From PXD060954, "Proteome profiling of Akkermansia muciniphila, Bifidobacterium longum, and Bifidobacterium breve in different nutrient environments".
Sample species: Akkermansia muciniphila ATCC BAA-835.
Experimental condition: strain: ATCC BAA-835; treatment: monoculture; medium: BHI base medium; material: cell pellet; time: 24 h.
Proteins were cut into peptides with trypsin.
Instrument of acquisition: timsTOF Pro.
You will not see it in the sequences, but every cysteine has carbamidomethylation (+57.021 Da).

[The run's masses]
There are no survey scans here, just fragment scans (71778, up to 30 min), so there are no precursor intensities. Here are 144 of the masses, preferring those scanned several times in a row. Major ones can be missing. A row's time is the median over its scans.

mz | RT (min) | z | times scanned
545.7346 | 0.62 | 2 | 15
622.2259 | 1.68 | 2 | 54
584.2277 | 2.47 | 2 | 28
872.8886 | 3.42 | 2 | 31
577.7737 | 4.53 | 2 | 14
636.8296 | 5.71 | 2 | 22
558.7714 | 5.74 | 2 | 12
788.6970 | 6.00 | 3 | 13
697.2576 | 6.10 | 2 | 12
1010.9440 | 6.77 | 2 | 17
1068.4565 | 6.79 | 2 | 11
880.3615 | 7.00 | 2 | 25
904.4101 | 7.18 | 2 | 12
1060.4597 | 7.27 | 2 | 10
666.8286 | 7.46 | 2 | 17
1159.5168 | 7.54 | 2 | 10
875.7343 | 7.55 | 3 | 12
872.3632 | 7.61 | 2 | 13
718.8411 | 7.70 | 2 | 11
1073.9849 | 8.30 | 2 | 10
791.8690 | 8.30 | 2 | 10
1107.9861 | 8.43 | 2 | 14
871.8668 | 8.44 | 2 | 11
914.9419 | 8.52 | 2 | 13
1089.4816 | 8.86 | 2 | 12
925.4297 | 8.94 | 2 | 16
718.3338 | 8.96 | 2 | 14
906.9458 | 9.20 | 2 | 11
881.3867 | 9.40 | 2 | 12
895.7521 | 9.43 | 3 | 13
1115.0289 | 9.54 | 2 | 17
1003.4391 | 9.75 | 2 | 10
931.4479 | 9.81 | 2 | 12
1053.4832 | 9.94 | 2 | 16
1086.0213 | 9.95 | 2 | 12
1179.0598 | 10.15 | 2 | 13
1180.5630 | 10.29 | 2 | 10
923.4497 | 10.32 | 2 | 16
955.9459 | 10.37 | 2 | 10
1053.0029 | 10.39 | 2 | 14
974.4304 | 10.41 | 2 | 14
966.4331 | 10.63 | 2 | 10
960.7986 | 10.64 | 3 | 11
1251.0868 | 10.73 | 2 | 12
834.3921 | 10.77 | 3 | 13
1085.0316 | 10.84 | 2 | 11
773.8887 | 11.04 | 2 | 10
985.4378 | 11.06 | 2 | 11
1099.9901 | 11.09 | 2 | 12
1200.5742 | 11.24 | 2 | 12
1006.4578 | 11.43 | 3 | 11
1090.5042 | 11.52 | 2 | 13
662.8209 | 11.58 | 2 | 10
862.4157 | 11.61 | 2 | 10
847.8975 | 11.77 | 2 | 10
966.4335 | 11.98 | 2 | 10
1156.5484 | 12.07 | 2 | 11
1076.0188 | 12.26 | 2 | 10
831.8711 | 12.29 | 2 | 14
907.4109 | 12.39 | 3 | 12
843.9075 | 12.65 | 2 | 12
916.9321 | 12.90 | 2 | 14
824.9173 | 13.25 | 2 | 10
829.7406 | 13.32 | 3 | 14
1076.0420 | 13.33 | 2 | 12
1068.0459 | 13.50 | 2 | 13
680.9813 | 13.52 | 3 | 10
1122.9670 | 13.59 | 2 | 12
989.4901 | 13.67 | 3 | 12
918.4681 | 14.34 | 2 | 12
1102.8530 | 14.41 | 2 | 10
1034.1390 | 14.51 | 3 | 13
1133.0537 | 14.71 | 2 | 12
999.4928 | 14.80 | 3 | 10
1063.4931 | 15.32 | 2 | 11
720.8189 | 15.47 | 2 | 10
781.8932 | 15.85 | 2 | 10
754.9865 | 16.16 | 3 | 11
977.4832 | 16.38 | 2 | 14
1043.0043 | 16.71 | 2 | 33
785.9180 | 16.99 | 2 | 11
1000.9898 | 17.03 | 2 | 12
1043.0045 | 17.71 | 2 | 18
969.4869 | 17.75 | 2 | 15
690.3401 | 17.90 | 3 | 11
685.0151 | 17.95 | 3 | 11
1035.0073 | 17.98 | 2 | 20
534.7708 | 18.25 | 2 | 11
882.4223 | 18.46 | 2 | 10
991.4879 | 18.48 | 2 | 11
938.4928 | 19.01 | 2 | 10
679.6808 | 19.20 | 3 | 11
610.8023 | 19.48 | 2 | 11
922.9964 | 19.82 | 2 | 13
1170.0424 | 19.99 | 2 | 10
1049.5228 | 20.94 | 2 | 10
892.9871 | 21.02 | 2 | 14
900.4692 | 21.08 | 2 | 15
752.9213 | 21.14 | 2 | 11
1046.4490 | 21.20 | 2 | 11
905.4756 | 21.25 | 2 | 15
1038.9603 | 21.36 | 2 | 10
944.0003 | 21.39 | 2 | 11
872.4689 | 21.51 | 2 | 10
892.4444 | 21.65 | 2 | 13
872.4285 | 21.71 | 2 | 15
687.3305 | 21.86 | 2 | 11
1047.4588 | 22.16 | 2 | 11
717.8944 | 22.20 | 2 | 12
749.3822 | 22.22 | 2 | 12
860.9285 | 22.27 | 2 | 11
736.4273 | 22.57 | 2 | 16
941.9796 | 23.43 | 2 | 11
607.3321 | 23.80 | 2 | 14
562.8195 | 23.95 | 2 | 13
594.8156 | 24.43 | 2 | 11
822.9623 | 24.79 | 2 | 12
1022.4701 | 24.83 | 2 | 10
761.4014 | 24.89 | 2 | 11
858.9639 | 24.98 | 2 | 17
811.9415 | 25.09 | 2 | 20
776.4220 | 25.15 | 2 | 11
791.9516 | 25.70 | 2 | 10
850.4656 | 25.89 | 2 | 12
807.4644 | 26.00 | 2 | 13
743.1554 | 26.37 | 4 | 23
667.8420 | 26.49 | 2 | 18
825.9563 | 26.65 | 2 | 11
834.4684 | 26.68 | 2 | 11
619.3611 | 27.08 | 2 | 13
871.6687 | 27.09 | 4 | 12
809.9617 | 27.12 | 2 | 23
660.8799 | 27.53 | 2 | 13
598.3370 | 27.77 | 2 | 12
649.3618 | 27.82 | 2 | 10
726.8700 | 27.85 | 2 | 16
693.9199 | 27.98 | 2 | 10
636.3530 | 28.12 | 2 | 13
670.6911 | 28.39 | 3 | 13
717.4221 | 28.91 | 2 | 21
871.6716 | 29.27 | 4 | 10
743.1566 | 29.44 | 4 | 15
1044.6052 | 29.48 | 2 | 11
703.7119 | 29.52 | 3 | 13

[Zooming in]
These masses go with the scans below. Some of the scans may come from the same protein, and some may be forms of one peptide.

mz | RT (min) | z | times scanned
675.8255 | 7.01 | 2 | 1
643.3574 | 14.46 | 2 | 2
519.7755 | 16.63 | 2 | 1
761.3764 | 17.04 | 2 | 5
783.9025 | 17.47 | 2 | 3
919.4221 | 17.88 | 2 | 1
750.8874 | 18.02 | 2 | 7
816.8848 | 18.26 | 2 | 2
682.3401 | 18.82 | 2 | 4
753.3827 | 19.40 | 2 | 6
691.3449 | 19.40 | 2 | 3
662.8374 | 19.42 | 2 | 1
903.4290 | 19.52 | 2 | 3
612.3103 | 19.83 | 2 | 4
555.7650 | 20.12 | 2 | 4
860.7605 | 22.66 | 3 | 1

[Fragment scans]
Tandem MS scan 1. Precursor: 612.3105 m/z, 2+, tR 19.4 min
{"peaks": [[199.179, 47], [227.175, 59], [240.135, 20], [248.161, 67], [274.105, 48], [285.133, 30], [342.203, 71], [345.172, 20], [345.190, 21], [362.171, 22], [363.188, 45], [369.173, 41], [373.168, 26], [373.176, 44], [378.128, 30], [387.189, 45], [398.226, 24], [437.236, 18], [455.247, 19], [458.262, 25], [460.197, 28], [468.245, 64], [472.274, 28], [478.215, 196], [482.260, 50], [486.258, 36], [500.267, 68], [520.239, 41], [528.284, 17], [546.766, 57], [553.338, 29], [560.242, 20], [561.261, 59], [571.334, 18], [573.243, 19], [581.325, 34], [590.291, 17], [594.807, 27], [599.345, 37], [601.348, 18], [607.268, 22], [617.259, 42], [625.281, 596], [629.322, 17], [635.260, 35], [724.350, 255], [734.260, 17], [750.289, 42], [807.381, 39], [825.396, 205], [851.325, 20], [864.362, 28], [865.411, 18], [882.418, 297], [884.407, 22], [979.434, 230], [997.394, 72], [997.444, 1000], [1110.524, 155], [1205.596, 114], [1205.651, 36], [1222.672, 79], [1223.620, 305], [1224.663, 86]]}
First choice: LLDGTVFDDTK (very high, 99%)
From: Peptidyl-prolyl cis-trans isomerase (Amuc_1282, B2URM2)
Assignments: {"a(2)": 199.179, "b(2)": 227.175, "y(2)": 248.161, "int(DGT)": 274.105, "b(3)": 342.203, "y(3)-H2O": 345.172, "int(VFD)": 362.171, "y(3)": 363.188, "int(FDD)": 378.128, "int(LDGT)": 387.189, "y(4)-H2O": 460.197, "a(5)": 472.274, "y(4)": 478.215, "b(5)-H2O": 482.260, "b(5)": 500.267, "y(10)-H2O^2+": 546.766, "b(6)-H2O": 581.325, "b(6)": 599.345, "y(5)-H2O": 607.268, "y(5)": 625.281, "y(6)": 724.350, "y(7)-H2O": 807.381, "y(7)": 825.396, "y(8)": 882.418, "y(9)-H2O": 979.434, "y(9)": 997.444, "y(10)": 1110.524, "precursor": 1223.620}

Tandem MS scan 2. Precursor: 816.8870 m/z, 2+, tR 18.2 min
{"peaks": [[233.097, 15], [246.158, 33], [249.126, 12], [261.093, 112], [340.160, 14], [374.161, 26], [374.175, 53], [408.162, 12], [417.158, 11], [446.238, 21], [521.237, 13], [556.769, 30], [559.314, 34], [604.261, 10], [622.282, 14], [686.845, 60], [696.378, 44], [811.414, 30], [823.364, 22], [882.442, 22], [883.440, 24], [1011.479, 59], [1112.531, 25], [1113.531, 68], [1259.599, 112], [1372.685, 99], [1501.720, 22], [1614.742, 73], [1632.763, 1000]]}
First choice: MELFTEADHLAEAR (very high, 99%)
From: Esterase/lipase-like protein (Amuc_0519, B2UNY7)
Assignments: {"a(2)": 233.097, "y(2)": 246.158, "b(2)": 261.093, "b(3)": 374.175, "int(TEAD)": 417.158, "y(4)": 446.238, "b(4)": 521.237, "y(10)^2+": 556.769, "y(5)": 559.314, "b(5)": 622.282, "y(12)^2+": 686.845, "y(6)": 696.378, "y(7)": 811.414, "y(8)": 882.442, "y(8) isotope": 883.440, "y(9)": 1011.479, "y(10)": 1112.531, "y(11)": 1259.599, "y(12)": 1372.685, "y(13)": 1501.720, "precursor": 1632.763}

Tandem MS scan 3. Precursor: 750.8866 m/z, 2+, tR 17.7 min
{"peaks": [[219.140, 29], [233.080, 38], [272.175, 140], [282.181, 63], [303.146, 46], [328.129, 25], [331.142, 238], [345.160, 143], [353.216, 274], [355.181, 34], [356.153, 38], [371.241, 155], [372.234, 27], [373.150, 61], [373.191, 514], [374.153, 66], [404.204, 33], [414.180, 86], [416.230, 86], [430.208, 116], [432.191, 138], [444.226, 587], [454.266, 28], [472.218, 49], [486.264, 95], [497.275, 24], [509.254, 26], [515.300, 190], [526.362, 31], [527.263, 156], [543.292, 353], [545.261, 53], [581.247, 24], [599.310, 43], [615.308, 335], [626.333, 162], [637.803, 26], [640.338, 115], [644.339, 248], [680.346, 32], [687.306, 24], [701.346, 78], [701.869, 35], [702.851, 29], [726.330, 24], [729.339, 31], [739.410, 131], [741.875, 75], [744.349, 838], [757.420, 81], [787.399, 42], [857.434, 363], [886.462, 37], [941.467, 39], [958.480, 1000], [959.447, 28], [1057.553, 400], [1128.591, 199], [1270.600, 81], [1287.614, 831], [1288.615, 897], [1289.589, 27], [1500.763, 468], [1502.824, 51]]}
First choice: VICAVTIEEDVPR (very high, 99%)
From: Ribonuclease PH (rph, B2UNC2)
Assignments: {"y(2)": 272.175, "int(CAV)": 331.142, "int(ICA)": 345.160, "b(3)-H2O": 355.181, "y(3)": 371.241, "b(3)": 373.191, "a(4)": 416.230, "int(CAVT)": 432.191, "b(4)": 444.226, "y(4)": 486.264, "a(5)": 515.300, "b(5)": 543.292, "y(5)": 615.308, "b(6)-H2O": 626.333, "b(6)": 644.339, "y(12)^2+": 701.346, "y(6)-H2O": 726.330, "b(7)-H2O": 739.410, "precursor-H2O^2+": 741.875, "y(6)": 744.349, "b(7)": 757.420, "y(7)": 857.434, "b(8)": 886.462, "y(8)-NH3": 941.467, "y(8)": 958.480, "y(9)": 1057.553, "y(10)": 1128.591, "y(11)-H2O": 1270.600, "y(11)": 1288.615, "precursor": 1500.763}

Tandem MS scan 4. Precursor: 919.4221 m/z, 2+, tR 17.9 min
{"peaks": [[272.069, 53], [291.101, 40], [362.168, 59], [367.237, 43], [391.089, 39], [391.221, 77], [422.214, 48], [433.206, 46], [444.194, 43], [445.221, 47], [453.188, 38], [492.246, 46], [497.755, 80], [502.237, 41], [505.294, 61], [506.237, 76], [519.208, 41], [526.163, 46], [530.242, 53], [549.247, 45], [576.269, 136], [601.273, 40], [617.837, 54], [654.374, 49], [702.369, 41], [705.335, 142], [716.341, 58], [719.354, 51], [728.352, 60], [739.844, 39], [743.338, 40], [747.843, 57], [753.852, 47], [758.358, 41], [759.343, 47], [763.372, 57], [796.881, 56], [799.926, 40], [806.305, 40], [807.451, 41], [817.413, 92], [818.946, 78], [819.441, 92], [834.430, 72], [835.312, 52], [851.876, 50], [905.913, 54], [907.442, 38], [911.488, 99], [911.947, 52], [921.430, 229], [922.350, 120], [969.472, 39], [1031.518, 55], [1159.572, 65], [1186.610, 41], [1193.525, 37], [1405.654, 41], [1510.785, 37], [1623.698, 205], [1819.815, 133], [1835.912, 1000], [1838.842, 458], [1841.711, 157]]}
First choice: TIW(+31.99)VDCDVLQADGGTR (low, 40%)
From: Ribonuclease PH (rph, B2UNC2), if the peptide is right
Assignments: {"b(3)": 433.206, "y(6)": 576.269, "y(8)": 817.413, "b(7)": 922.350, "y(10)": 1031.518, "y(13)": 1405.654, "y(14)": 1623.698}

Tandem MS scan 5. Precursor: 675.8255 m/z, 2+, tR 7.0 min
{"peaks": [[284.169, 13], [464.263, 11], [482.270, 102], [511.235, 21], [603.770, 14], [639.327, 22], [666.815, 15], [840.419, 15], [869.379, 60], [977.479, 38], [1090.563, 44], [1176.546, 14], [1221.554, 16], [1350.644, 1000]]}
First choice: no peptide assigned

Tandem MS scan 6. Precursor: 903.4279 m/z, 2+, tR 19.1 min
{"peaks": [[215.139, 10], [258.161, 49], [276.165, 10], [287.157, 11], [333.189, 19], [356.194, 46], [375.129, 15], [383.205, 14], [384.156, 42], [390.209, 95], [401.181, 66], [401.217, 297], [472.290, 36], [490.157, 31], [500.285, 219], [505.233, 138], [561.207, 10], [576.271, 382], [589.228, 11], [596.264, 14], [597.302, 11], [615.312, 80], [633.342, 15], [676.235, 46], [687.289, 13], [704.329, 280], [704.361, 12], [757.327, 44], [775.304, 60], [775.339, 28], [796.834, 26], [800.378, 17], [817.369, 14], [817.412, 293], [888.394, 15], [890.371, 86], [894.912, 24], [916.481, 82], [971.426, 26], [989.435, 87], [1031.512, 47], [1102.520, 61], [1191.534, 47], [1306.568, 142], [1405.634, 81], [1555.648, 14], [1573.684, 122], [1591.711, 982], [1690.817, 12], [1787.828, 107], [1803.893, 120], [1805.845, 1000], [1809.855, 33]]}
First choice: TIWVDCDVLQADGGTR (very high, 99%)
From: Ribonuclease PH (rph, B2UNC2)
Assignments: {"b(2)": 215.139, "y(2)": 276.165, "y(3)": 333.189, "int(VDC)": 375.129, "b(3)-H2O": 383.205, "y(4)": 390.209, "int(WVD)": 401.181, "b(3)": 401.217, "a(4)": 472.290, "int(VDCD)": 490.157, "b(4)": 500.285, "y(5)": 505.233, "int(WVDC)": 561.207, "y(6)": 576.271, "b(5)-H2O": 597.302, "b(5)": 615.312, "y(7)": 704.329, "b(6)-H2O": 757.327, "b(6)": 775.339, "y(8)-NH3": 800.378, "y(8)": 817.412, "b(7)": 890.371, "precursor-NH3^2+": 894.912, "y(9)": 916.481, "b(8)-H2O": 971.426, "b(8)": 989.435, "y(10)": 1031.512, "b(9)": 1102.520, "y(11)": 1191.534, "y(12)": 1306.568, "y(13)": 1405.634, "y(14)-H2O": 1573.684, "y(14)": 1591.711, "precursor": 1805.845}

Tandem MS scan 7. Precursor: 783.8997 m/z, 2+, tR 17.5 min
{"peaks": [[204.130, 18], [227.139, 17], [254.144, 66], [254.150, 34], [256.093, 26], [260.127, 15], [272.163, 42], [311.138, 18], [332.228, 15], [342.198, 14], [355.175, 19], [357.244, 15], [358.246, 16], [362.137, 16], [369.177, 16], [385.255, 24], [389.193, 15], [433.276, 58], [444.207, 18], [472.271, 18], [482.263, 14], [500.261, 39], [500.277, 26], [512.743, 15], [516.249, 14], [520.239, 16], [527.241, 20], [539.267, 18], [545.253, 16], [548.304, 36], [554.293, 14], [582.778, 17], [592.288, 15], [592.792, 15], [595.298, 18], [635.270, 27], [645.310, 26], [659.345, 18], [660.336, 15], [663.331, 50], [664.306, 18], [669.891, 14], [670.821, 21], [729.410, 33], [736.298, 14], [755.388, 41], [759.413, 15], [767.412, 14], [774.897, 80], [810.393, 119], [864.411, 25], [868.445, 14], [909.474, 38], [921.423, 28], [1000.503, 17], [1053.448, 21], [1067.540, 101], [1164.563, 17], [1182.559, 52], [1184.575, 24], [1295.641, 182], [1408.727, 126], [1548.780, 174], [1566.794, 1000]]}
First choice: GTLLDGTVFDDTKGK (very high, 99%)
From: Peptidyl-prolyl cis-trans isomerase (Amuc_1282, B2URM2)
Assignments: {"b(3)-H2O": 254.150, "b(3)": 272.163, "y(3)": 332.228, "y(4)": 433.276, "b(5)-H2O": 482.263, "b(5)": 500.277, "y(5)": 548.304, "y(11)-H2O^2+": 582.778, "y(6)-H2O": 645.310, "y(6)": 663.331, "y(14)^2+": 755.388, "precursor-H2O^2+": 774.897, "y(7)": 810.393, "y(8)": 909.474, "y(10)": 1067.540, "y(11)-H2O": 1164.563, "y(11)": 1182.559, "y(12)": 1295.641, "y(13)": 1408.727, "precursor": 1566.794}

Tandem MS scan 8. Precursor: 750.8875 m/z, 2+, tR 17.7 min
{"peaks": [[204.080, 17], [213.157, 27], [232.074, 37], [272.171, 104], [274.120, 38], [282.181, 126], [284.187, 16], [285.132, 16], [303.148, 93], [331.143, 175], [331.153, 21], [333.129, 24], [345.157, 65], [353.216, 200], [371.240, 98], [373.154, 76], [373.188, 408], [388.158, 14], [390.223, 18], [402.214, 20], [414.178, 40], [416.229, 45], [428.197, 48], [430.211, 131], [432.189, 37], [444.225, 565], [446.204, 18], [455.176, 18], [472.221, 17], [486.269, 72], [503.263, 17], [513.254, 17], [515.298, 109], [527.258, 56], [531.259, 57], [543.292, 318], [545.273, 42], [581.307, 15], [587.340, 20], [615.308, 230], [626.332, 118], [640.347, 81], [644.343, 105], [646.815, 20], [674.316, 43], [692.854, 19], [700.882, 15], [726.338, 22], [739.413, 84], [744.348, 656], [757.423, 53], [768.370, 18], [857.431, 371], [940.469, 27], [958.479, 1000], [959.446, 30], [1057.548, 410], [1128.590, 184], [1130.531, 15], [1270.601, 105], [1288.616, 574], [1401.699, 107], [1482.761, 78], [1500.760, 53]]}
Same precursor as scan 3 and at about the same time. Shared peaks include scan 3's y(4), y(5), y(6), y(7), y(8), y(9), y(10) and y(11).
First choice: VICAVTIEEDVPR (very high, 99%)
From: Ribonuclease PH (rph, B2UNC2)
Assignments: {"int(CA-CO)": 204.080, "b(2)": 213.157, "int(CA)": 232.074, "y(2)": 272.171, "int(IC)": 274.120, "int(CAV)": 331.143, "int(ICA)": 345.157, "y(3)": 371.240, "b(3)": 373.188, "a(4)": 416.229, "int(CAVT)": 432.189, "b(4)": 444.225, "y(4)": 486.269, "a(5)": 515.298, "b(5)": 543.292, "y(5)": 615.308, "b(6)-H2O": 626.332, "b(6)": 644.343, "y(6)-H2O": 726.338, "b(7)-H2O": 739.413, "y(6)": 744.348, "b(7)": 757.423, "y(7)": 857.431, "y(8)-H2O": 940.469, "y(8)": 958.479, "y(9)": 1057.548, "y(10)": 1128.590, "b(10)": 1130.531, "y(11)-H2O": 1270.601, "y(11)": 1288.616, "y(12)": 1401.699, "precursor": 1500.760}

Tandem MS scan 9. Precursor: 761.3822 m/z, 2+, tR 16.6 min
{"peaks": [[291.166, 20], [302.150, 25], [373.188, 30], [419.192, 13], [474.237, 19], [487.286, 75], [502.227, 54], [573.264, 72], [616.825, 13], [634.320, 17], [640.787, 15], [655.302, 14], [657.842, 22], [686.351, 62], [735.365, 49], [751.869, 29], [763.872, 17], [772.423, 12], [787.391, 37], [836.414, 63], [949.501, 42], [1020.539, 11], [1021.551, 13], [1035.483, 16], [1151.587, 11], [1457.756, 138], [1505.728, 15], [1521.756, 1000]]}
First choice: PGFAEALTTM(+15.99)PVGSK (very high, 99%)
From: Peptidyl-prolyl cis-trans isomerase (Amuc_1282, B2URM2)
Assignments: {"y(3)": 291.166, "b(3)": 302.150, "b(4)": 373.188, "int(FAEA)": 419.192, "a(5)": 474.237, "y(5)": 487.286, "b(5)": 502.227, "b(6)": 573.264, "y(6)": 634.320, "b(7)": 686.351, "y(7)": 735.365, "y(8)-CH4SO": 772.423, "b(8)": 787.391, "y(8)": 836.414, "y(9)": 949.501, "y(10)": 1020.539, "y(10) isotope": 1021.551, "b(10)": 1035.483, "precursor": 1521.756}

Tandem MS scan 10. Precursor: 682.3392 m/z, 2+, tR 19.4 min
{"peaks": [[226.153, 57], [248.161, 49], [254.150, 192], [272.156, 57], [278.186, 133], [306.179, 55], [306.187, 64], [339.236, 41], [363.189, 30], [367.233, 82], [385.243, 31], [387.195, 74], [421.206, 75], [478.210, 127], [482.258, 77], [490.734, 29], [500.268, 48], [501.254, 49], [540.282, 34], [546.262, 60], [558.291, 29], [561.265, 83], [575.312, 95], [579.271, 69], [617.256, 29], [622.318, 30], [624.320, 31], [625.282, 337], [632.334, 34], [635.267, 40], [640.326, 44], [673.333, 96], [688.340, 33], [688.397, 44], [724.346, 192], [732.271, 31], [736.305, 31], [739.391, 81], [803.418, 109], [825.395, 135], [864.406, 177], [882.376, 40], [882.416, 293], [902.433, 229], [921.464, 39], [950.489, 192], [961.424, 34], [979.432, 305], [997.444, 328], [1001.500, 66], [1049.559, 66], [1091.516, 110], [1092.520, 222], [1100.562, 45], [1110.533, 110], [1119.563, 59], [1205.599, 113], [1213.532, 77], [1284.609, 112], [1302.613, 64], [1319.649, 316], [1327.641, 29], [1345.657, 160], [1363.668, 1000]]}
Against scan 1, this peptide measures about 140.06 Da heavier. Shared peaks include that scan's y(2), y(3), y(4), y(5), y(6), y(7) and y(8). Moved by the same mass: that scan's b(3) to 482.258 (b(5) here), b(5) to 640.326 (b(7) here), b(6) to 739.391 (b(8) here).
First choice: GTLLD(-18.01)GTVFDDTK (moderate, 80%); or GTLLDGT(-18.01)VFDDTK (very low, 10%)
From: Peptidyl-prolyl cis-trans isomerase (Amuc_1282, B2URM2)
Assignments for the first candidate: {"y(2)": 248.161, "b(3)-H2O": 254.150, "b(3)": 272.156, "y(3)": 363.189, "b(4)-H2O": 367.233, "b(4)": 385.243, "y(4)": 478.210, "b(5)": 482.258, "b(7)-H2O": 622.318, "y(5)": 625.282, "b(7)": 640.326, "precursor-H2O^2+": 673.333, "y(6)": 724.346, "b(8)": 739.391, "y(7)": 825.395, "y(8)-H2O": 864.406, "y(8)": 882.416, "y(9)-H2O": 961.424, "y(9)": 979.432, "b(10)": 1001.500, "y(10)": 1092.520, "y(11)": 1205.599, "precursor": 1363.668}

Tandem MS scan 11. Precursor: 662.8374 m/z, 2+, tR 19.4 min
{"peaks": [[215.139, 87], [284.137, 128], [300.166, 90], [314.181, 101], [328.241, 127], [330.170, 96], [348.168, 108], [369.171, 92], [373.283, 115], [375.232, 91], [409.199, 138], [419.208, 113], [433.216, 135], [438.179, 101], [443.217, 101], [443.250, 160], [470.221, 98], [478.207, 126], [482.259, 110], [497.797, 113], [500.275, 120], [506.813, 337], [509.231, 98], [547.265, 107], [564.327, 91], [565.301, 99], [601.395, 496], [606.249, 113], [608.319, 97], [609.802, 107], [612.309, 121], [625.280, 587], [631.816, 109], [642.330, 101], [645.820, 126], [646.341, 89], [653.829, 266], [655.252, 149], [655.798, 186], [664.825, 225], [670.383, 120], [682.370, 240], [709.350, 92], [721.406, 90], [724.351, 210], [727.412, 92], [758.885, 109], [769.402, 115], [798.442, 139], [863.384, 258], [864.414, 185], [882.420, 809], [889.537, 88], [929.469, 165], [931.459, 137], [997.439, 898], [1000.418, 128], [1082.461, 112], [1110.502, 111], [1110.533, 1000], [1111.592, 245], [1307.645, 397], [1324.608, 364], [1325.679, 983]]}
Compared with scan 1, the neutral mass is about 101.05 Da heavier. Recurring here: that scan's y(4), y(5), y(6), y(8), y(9) and y(10). Shifted by that mass: scan 1's b(3) to 443.250 (b(4) here).
First choice: TLLDGTVFDDTK (high, 90%)
From: Peptidyl-prolyl cis-trans isomerase (Amuc_1282, B2URM2)
Assignments: {"b(2)": 215.139, "b(4)": 443.250, "y(4)": 478.207, "b(5)-H2O": 482.259, "b(5)": 500.275, "y(10)-NH3^2+": 547.265, "y(11)^2+": 612.309, "y(5)": 625.280, "precursor-H2O^2+": 653.829, "b(7)-H2O": 682.370, "y(6)": 724.351, "y(8)-H2O": 864.414, "y(8)": 882.420, "y(9)": 997.439, "y(10)": 1110.533}

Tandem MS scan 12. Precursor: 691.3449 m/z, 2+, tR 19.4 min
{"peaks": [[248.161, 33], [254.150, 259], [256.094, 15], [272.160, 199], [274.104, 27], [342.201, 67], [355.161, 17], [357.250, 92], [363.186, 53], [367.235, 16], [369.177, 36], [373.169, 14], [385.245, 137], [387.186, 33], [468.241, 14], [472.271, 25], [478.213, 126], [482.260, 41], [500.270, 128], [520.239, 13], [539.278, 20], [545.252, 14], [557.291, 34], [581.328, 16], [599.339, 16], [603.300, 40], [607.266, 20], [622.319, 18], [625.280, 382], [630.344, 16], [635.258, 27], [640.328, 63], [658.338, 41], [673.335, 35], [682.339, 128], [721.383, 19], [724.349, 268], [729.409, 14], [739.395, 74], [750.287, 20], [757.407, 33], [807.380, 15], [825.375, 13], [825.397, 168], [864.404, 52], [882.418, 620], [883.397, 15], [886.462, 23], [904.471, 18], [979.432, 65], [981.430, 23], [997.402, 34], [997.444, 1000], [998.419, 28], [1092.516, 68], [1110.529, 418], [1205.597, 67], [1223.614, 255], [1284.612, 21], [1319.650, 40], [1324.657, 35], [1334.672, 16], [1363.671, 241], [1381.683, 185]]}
Against scan 11, this peptide measures about 57.02 Da heavier. Shared peaks include that scan's y(4), y(5), y(6), y(8), y(9) and y(10). Shifted by that mass: scan 11's b(2) to 272.160 (b(3) here), b(4) to 500.270 (b(5) here), b(5) to 557.291 (b(6) here).
First choice: GTLLDGTVFDDTK (very high, 99%)
From: Peptidyl-prolyl cis-trans isomerase (Amuc_1282, B2URM2)
Assignments: {"y(2)": 248.161, "b(3)-H2O": 254.150, "int(DGT-H2O)": 256.094, "b(3)": 272.160, "int(DGT)": 274.104, "int(LLD)": 342.201, "a(4)": 357.250, "y(3)": 363.186, "b(4)-H2O": 367.235, "int(DGTV)": 373.169, "b(4)": 385.245, "int(LDGT)": 387.186, "y(4)": 478.213, "b(5)-H2O": 482.260, "b(5)": 500.270, "b(6)-H2O": 539.278, "b(6)": 557.291, "y(11)-H2O^2+": 603.300, "y(5)-H2O": 607.266, "y(5)": 625.280, "a(7)": 630.344, "b(7)-H2O": 640.328, "b(7)": 658.338, "precursor-H2O^2+": 682.339, "y(6)": 724.349, "a(8)": 729.409, "b(8)-H2O": 739.395, "b(8)": 757.407, "y(7)-H2O": 807.380, "y(7)": 825.397, "y(8)-H2O": 864.404, "y(8)": 882.418, "b(9)-H2O": 886.462, "b(9)": 904.471, "y(9)-H2O": 979.432, "y(9)": 997.444, "y(10)-H2O": 1092.516, "y(10)": 1110.529, "y(11)-H2O": 1205.597, "y(11)": 1223.614, "y(12)": 1324.657, "precursor": 1381.683}

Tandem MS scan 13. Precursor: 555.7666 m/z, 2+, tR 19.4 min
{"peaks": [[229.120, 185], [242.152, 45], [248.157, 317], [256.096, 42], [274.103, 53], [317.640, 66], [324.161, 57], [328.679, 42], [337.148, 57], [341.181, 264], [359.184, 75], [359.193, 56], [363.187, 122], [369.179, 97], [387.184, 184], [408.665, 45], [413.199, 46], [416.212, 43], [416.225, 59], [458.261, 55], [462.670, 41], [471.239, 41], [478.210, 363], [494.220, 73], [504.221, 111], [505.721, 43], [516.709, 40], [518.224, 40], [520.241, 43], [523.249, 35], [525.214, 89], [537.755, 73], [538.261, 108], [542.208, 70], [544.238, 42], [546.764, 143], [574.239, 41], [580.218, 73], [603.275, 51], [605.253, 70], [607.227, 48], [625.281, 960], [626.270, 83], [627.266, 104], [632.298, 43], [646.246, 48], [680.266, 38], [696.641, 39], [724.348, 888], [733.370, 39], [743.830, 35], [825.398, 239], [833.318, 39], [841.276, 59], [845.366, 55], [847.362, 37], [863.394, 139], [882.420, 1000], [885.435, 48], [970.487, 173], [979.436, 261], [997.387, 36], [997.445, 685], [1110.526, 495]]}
Relative to scan 1, the neutral mass is about 113.09 Da lighter. The peaks in common include scan 1's y(2), y(3), y(4), y(5), y(6), y(7), y(8) and y(9). Shifted by that mass: scan 1's b(3) to 229.120 (b(2) here), b(5) to 387.184 (b(4) here).
First choice: LDGTVFDDTK (very high, 99%)
From: Peptidyl-prolyl cis-trans isomerase (Amuc_1282, B2URM2)
Assignments: {"b(2)": 229.120, "y(2)": 248.157, "int(DGT)": 274.103, "a(4)": 359.193, "y(3)": 363.187, "b(4)-H2O": 369.179, "b(4)": 387.184, "y(7)^2+": 413.199, "y(4)": 478.210, "precursor-H2O^2+": 546.764, "y(5)": 625.281, "y(6)": 724.348, "y(7)": 825.398, "b(8)-H2O": 845.366, "b(8)": 863.394, "y(8)": 882.420, "y(9)-H2O": 979.436, "y(9)": 997.445, "precursor": 1110.526}

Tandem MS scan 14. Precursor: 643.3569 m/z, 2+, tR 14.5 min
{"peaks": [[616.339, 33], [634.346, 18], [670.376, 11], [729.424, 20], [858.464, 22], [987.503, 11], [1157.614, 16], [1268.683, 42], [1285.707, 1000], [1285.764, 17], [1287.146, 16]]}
First choice: KGLEEIAELQR (high, 90%)
From: Ribonuclease PH (rph, B2UNC2)
Assignments: {"y(5)": 616.339, "precursor-H2O^2+": 634.346, "b(6)": 670.376, "y(6)": 729.424, "y(7)": 858.464, "y(8)": 987.503, "y(10)": 1157.614, "precursor": 1285.707}

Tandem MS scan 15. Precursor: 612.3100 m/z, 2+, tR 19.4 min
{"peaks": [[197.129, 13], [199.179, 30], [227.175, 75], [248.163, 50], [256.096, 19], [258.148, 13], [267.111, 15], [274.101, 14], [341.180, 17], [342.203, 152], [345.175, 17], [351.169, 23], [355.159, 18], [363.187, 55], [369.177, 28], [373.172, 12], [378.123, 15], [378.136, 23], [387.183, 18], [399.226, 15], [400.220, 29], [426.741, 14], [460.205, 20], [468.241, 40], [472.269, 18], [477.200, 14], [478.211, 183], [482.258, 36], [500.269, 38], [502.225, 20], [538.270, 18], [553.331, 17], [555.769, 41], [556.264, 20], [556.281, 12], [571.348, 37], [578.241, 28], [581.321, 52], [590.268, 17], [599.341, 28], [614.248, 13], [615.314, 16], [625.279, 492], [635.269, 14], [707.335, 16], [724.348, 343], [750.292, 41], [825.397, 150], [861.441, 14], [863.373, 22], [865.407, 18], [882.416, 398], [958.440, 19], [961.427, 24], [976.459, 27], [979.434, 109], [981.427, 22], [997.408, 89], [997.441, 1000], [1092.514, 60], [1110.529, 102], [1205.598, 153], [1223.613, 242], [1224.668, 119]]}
The same precursor as scan 1 and at about the same time. Shared peaks include scan 1's y(3), y(4), y(5), y(6), y(7), y(8), y(9) and y(10).
First choice: LLDGTVFDDTK (very high, 99%)
From: Peptidyl-prolyl cis-trans isomerase (Amuc_1282, B2URM2)
Assignments: {"a(2)": 199.179, "b(2)": 227.175, "y(2)": 248.163, "int(DGT)": 274.101, "b(3)": 342.203, "y(3)-H2O": 345.175, "y(3)": 363.187, "int(DGTV)": 373.172, "b(4)": 399.226, "y(4)-H2O": 460.205, "int(VFDD)": 477.200, "y(4)": 478.211, "b(5)-H2O": 482.258, "b(5)": 500.269, "y(10)^2+": 555.769, "a(6)": 571.348, "b(6)-H2O": 581.321, "b(6)": 599.341, "y(5)": 625.279, "y(6)": 724.348, "y(7)": 825.397, "b(8)": 861.441, "y(8)": 882.416, "b(9)-H2O": 958.440, "b(9)": 976.459, "y(9)-H2O": 979.434, "y(9)": 997.441, "y(10)-H2O": 1092.514, "y(10)": 1110.529, "precursor": 1223.613}

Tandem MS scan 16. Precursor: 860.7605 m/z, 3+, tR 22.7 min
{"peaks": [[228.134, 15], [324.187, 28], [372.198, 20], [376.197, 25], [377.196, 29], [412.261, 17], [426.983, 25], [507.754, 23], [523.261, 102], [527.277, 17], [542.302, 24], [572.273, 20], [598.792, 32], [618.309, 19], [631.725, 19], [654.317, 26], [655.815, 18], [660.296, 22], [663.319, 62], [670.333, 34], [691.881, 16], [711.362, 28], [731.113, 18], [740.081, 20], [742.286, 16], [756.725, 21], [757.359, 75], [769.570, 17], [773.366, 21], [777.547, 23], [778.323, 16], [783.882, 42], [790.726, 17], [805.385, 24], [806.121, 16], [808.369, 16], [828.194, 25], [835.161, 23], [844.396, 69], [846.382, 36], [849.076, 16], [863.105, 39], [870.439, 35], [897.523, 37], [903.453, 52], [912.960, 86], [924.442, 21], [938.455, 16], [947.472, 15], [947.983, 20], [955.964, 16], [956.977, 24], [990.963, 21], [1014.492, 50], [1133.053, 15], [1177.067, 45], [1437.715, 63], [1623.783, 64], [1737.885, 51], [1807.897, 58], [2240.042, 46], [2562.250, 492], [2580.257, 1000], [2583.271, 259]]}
First choice: QVIAEEDRPSAGALEGLSSFFGSGR (very high, 99%)
From: Ribonuclease PH (rph, B2UNC2)
Assignments: {"b(2)": 228.134, "b(3)-NH3": 324.187, "y(4)": 376.197, "b(4)": 412.261, "y(10)^2+": 507.754, "y(5)": 523.261, "y(11)^2+": 572.273, "b(11)^2+": 598.792, "b(12)-H2O^2+": 618.309, "b(13)-NH3^2+": 654.317, "y(13)-NH3^2+": 655.815, "b(6)": 670.333, "y(7)": 757.359, "b(15)^2+": 783.882, "y(8)": 844.396, "b(18)-H2O^2+": 903.453, "b(8)-NH3": 924.442, "b(19)-NH3^2+": 947.472, "b(19)^2+": 955.964, "y(10)": 1014.492, "y(23)^2+": 1177.067, "b(14)": 1437.715, "b(16)": 1623.783, "y(22)": 2240.042, "precursor": 2580.257}

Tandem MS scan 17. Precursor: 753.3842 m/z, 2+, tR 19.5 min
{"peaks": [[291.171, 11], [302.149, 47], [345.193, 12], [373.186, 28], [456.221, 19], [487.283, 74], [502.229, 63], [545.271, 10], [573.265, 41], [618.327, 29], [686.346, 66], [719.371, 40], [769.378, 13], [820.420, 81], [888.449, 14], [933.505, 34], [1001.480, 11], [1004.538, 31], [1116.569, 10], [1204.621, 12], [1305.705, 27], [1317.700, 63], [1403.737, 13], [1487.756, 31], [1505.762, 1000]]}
Compared with scan 9, this peptide measures about 16.00 Da lighter. Shared peaks include scan 9's b(3), b(4), b(5), b(6), b(7) and y(5). Moved by the same mass: scan 9's y(6) to 618.327, y(7) to 719.371, y(8) to 820.420, y(9) to 933.505, y(10) to 1004.538.
First choice: PGFAEALTTMPVGSK (very high, 99%)
From: Peptidyl-prolyl cis-trans isomerase (Amuc_1282, B2URM2)
Assignments: {"b(3)": 302.149, "a(4)": 345.193, "b(4)": 373.186, "y(5)": 487.283, "b(5)": 502.229, "a(6)": 545.271, "b(6)": 573.265, "y(6)": 618.327, "b(7)": 686.346, "y(7)": 719.371, "b(8)-H2O": 769.378, "y(8)": 820.420, "b(9)": 888.449, "y(9)": 933.505, "b(10)-H2O": 1001.480, "y(10)": 1004.538, "y(11)-NH3": 1116.569, "y(12)": 1204.621, "precursor": 1505.762}

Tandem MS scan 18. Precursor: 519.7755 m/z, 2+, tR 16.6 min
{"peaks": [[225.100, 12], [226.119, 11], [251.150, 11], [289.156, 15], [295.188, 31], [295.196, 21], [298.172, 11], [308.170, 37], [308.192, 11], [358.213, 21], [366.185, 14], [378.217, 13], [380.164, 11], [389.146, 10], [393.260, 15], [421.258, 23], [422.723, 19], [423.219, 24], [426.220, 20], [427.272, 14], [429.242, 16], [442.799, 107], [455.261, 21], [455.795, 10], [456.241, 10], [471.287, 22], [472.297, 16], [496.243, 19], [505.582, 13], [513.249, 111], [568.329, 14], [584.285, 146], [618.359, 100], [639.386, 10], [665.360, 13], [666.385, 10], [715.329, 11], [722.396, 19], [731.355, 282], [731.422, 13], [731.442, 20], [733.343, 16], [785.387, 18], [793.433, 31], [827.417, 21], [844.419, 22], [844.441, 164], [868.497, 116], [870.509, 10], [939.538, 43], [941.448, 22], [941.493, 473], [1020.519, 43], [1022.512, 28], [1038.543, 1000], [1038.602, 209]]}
First choice: PPLFASHGGR (very high, 99%)
From: Esterase/lipase-like protein (Amuc_0519, B2UNY7)
Assignments: {"b(3)": 308.192, "int(PLF)": 358.213, "y(7)^2+": 366.185, "y(8)^2+": 422.723, "y(4)": 426.220, "a(4)": 427.272, "b(4)": 455.261, "y(5)": 513.249, "y(6)": 584.285, "y(7)": 731.355, "y(8)-NH3": 827.417, "y(8)": 844.441, "y(9)": 941.493, "precursor": 1038.543}

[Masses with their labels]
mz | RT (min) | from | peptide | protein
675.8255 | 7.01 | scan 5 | not assigned | -
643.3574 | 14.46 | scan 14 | KGLEEIAELQR | rph
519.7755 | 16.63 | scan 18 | PPLFASHGGR | Esterase/lipase-like protein (B2UNY7)
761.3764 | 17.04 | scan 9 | PGFAEALTTM(+15.99)PVGSK | Peptidyl-prolyl cis-trans isomerase (B2URM2)
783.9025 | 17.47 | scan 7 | GTLLDGTVFDDTKGK | Peptidyl-prolyl cis-trans isomerase (B2URM2)
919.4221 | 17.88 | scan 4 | TIW(+31.99)VDCDVLQADGGTR (only a guess) | rph, if the peptide is right
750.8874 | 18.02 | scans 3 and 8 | VICAVTIEEDVPR | rph
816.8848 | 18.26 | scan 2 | MELFTEADHLAEAR | Esterase/lipase-like protein (B2UNY7)
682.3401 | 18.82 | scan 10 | GTLLD(-18.01)GTVFDDTK (site uncertain) | Peptidyl-prolyl cis-trans isomerase (B2URM2)
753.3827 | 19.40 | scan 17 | PGFAEALTTMPVGSK | Peptidyl-prolyl cis-trans isomerase (B2URM2)
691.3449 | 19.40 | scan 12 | GTLLDGTVFDDTK | Peptidyl-prolyl cis-trans isomerase (B2URM2)
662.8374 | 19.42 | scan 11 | TLLDGTVFDDTK | Peptidyl-prolyl cis-trans isomerase (B2URM2)
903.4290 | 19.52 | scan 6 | TIWVDCDVLQADGGTR | rph
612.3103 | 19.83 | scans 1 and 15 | LLDGTVFDDTK | Peptidyl-prolyl cis-trans isomerase (B2URM2)
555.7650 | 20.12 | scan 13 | LDGTVFDDTK | Peptidyl-prolyl cis-trans isomerase (B2URM2)
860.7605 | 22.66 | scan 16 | QVIAEEDRPSAGALEGLSSFFGSGR | rph

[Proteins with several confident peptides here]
- Scans 1, 7, 9, 10, 11, 12, 13, 15 and 17: 6 peptides of Peptidyl-prolyl cis-trans isomerase (Amuc_1282, B2URM2). These scans cover residues 174-188 and 198-212 of its 277 residues.
- Scans 2 and 18: 2 peptides of Esterase/lipase-like protein (Amuc_0519, B2UNY7). These scans cover residues 1-14 and 208-217 of its 291 residues.
- Scans 3, 6, 8, 14 and 16: 4 peptides of Ribonuclease PH (rph, B2UNC2). These scans cover residues 47-59, 123-138 and 235-270 of its 270 residues. Scan 4 may belong here too.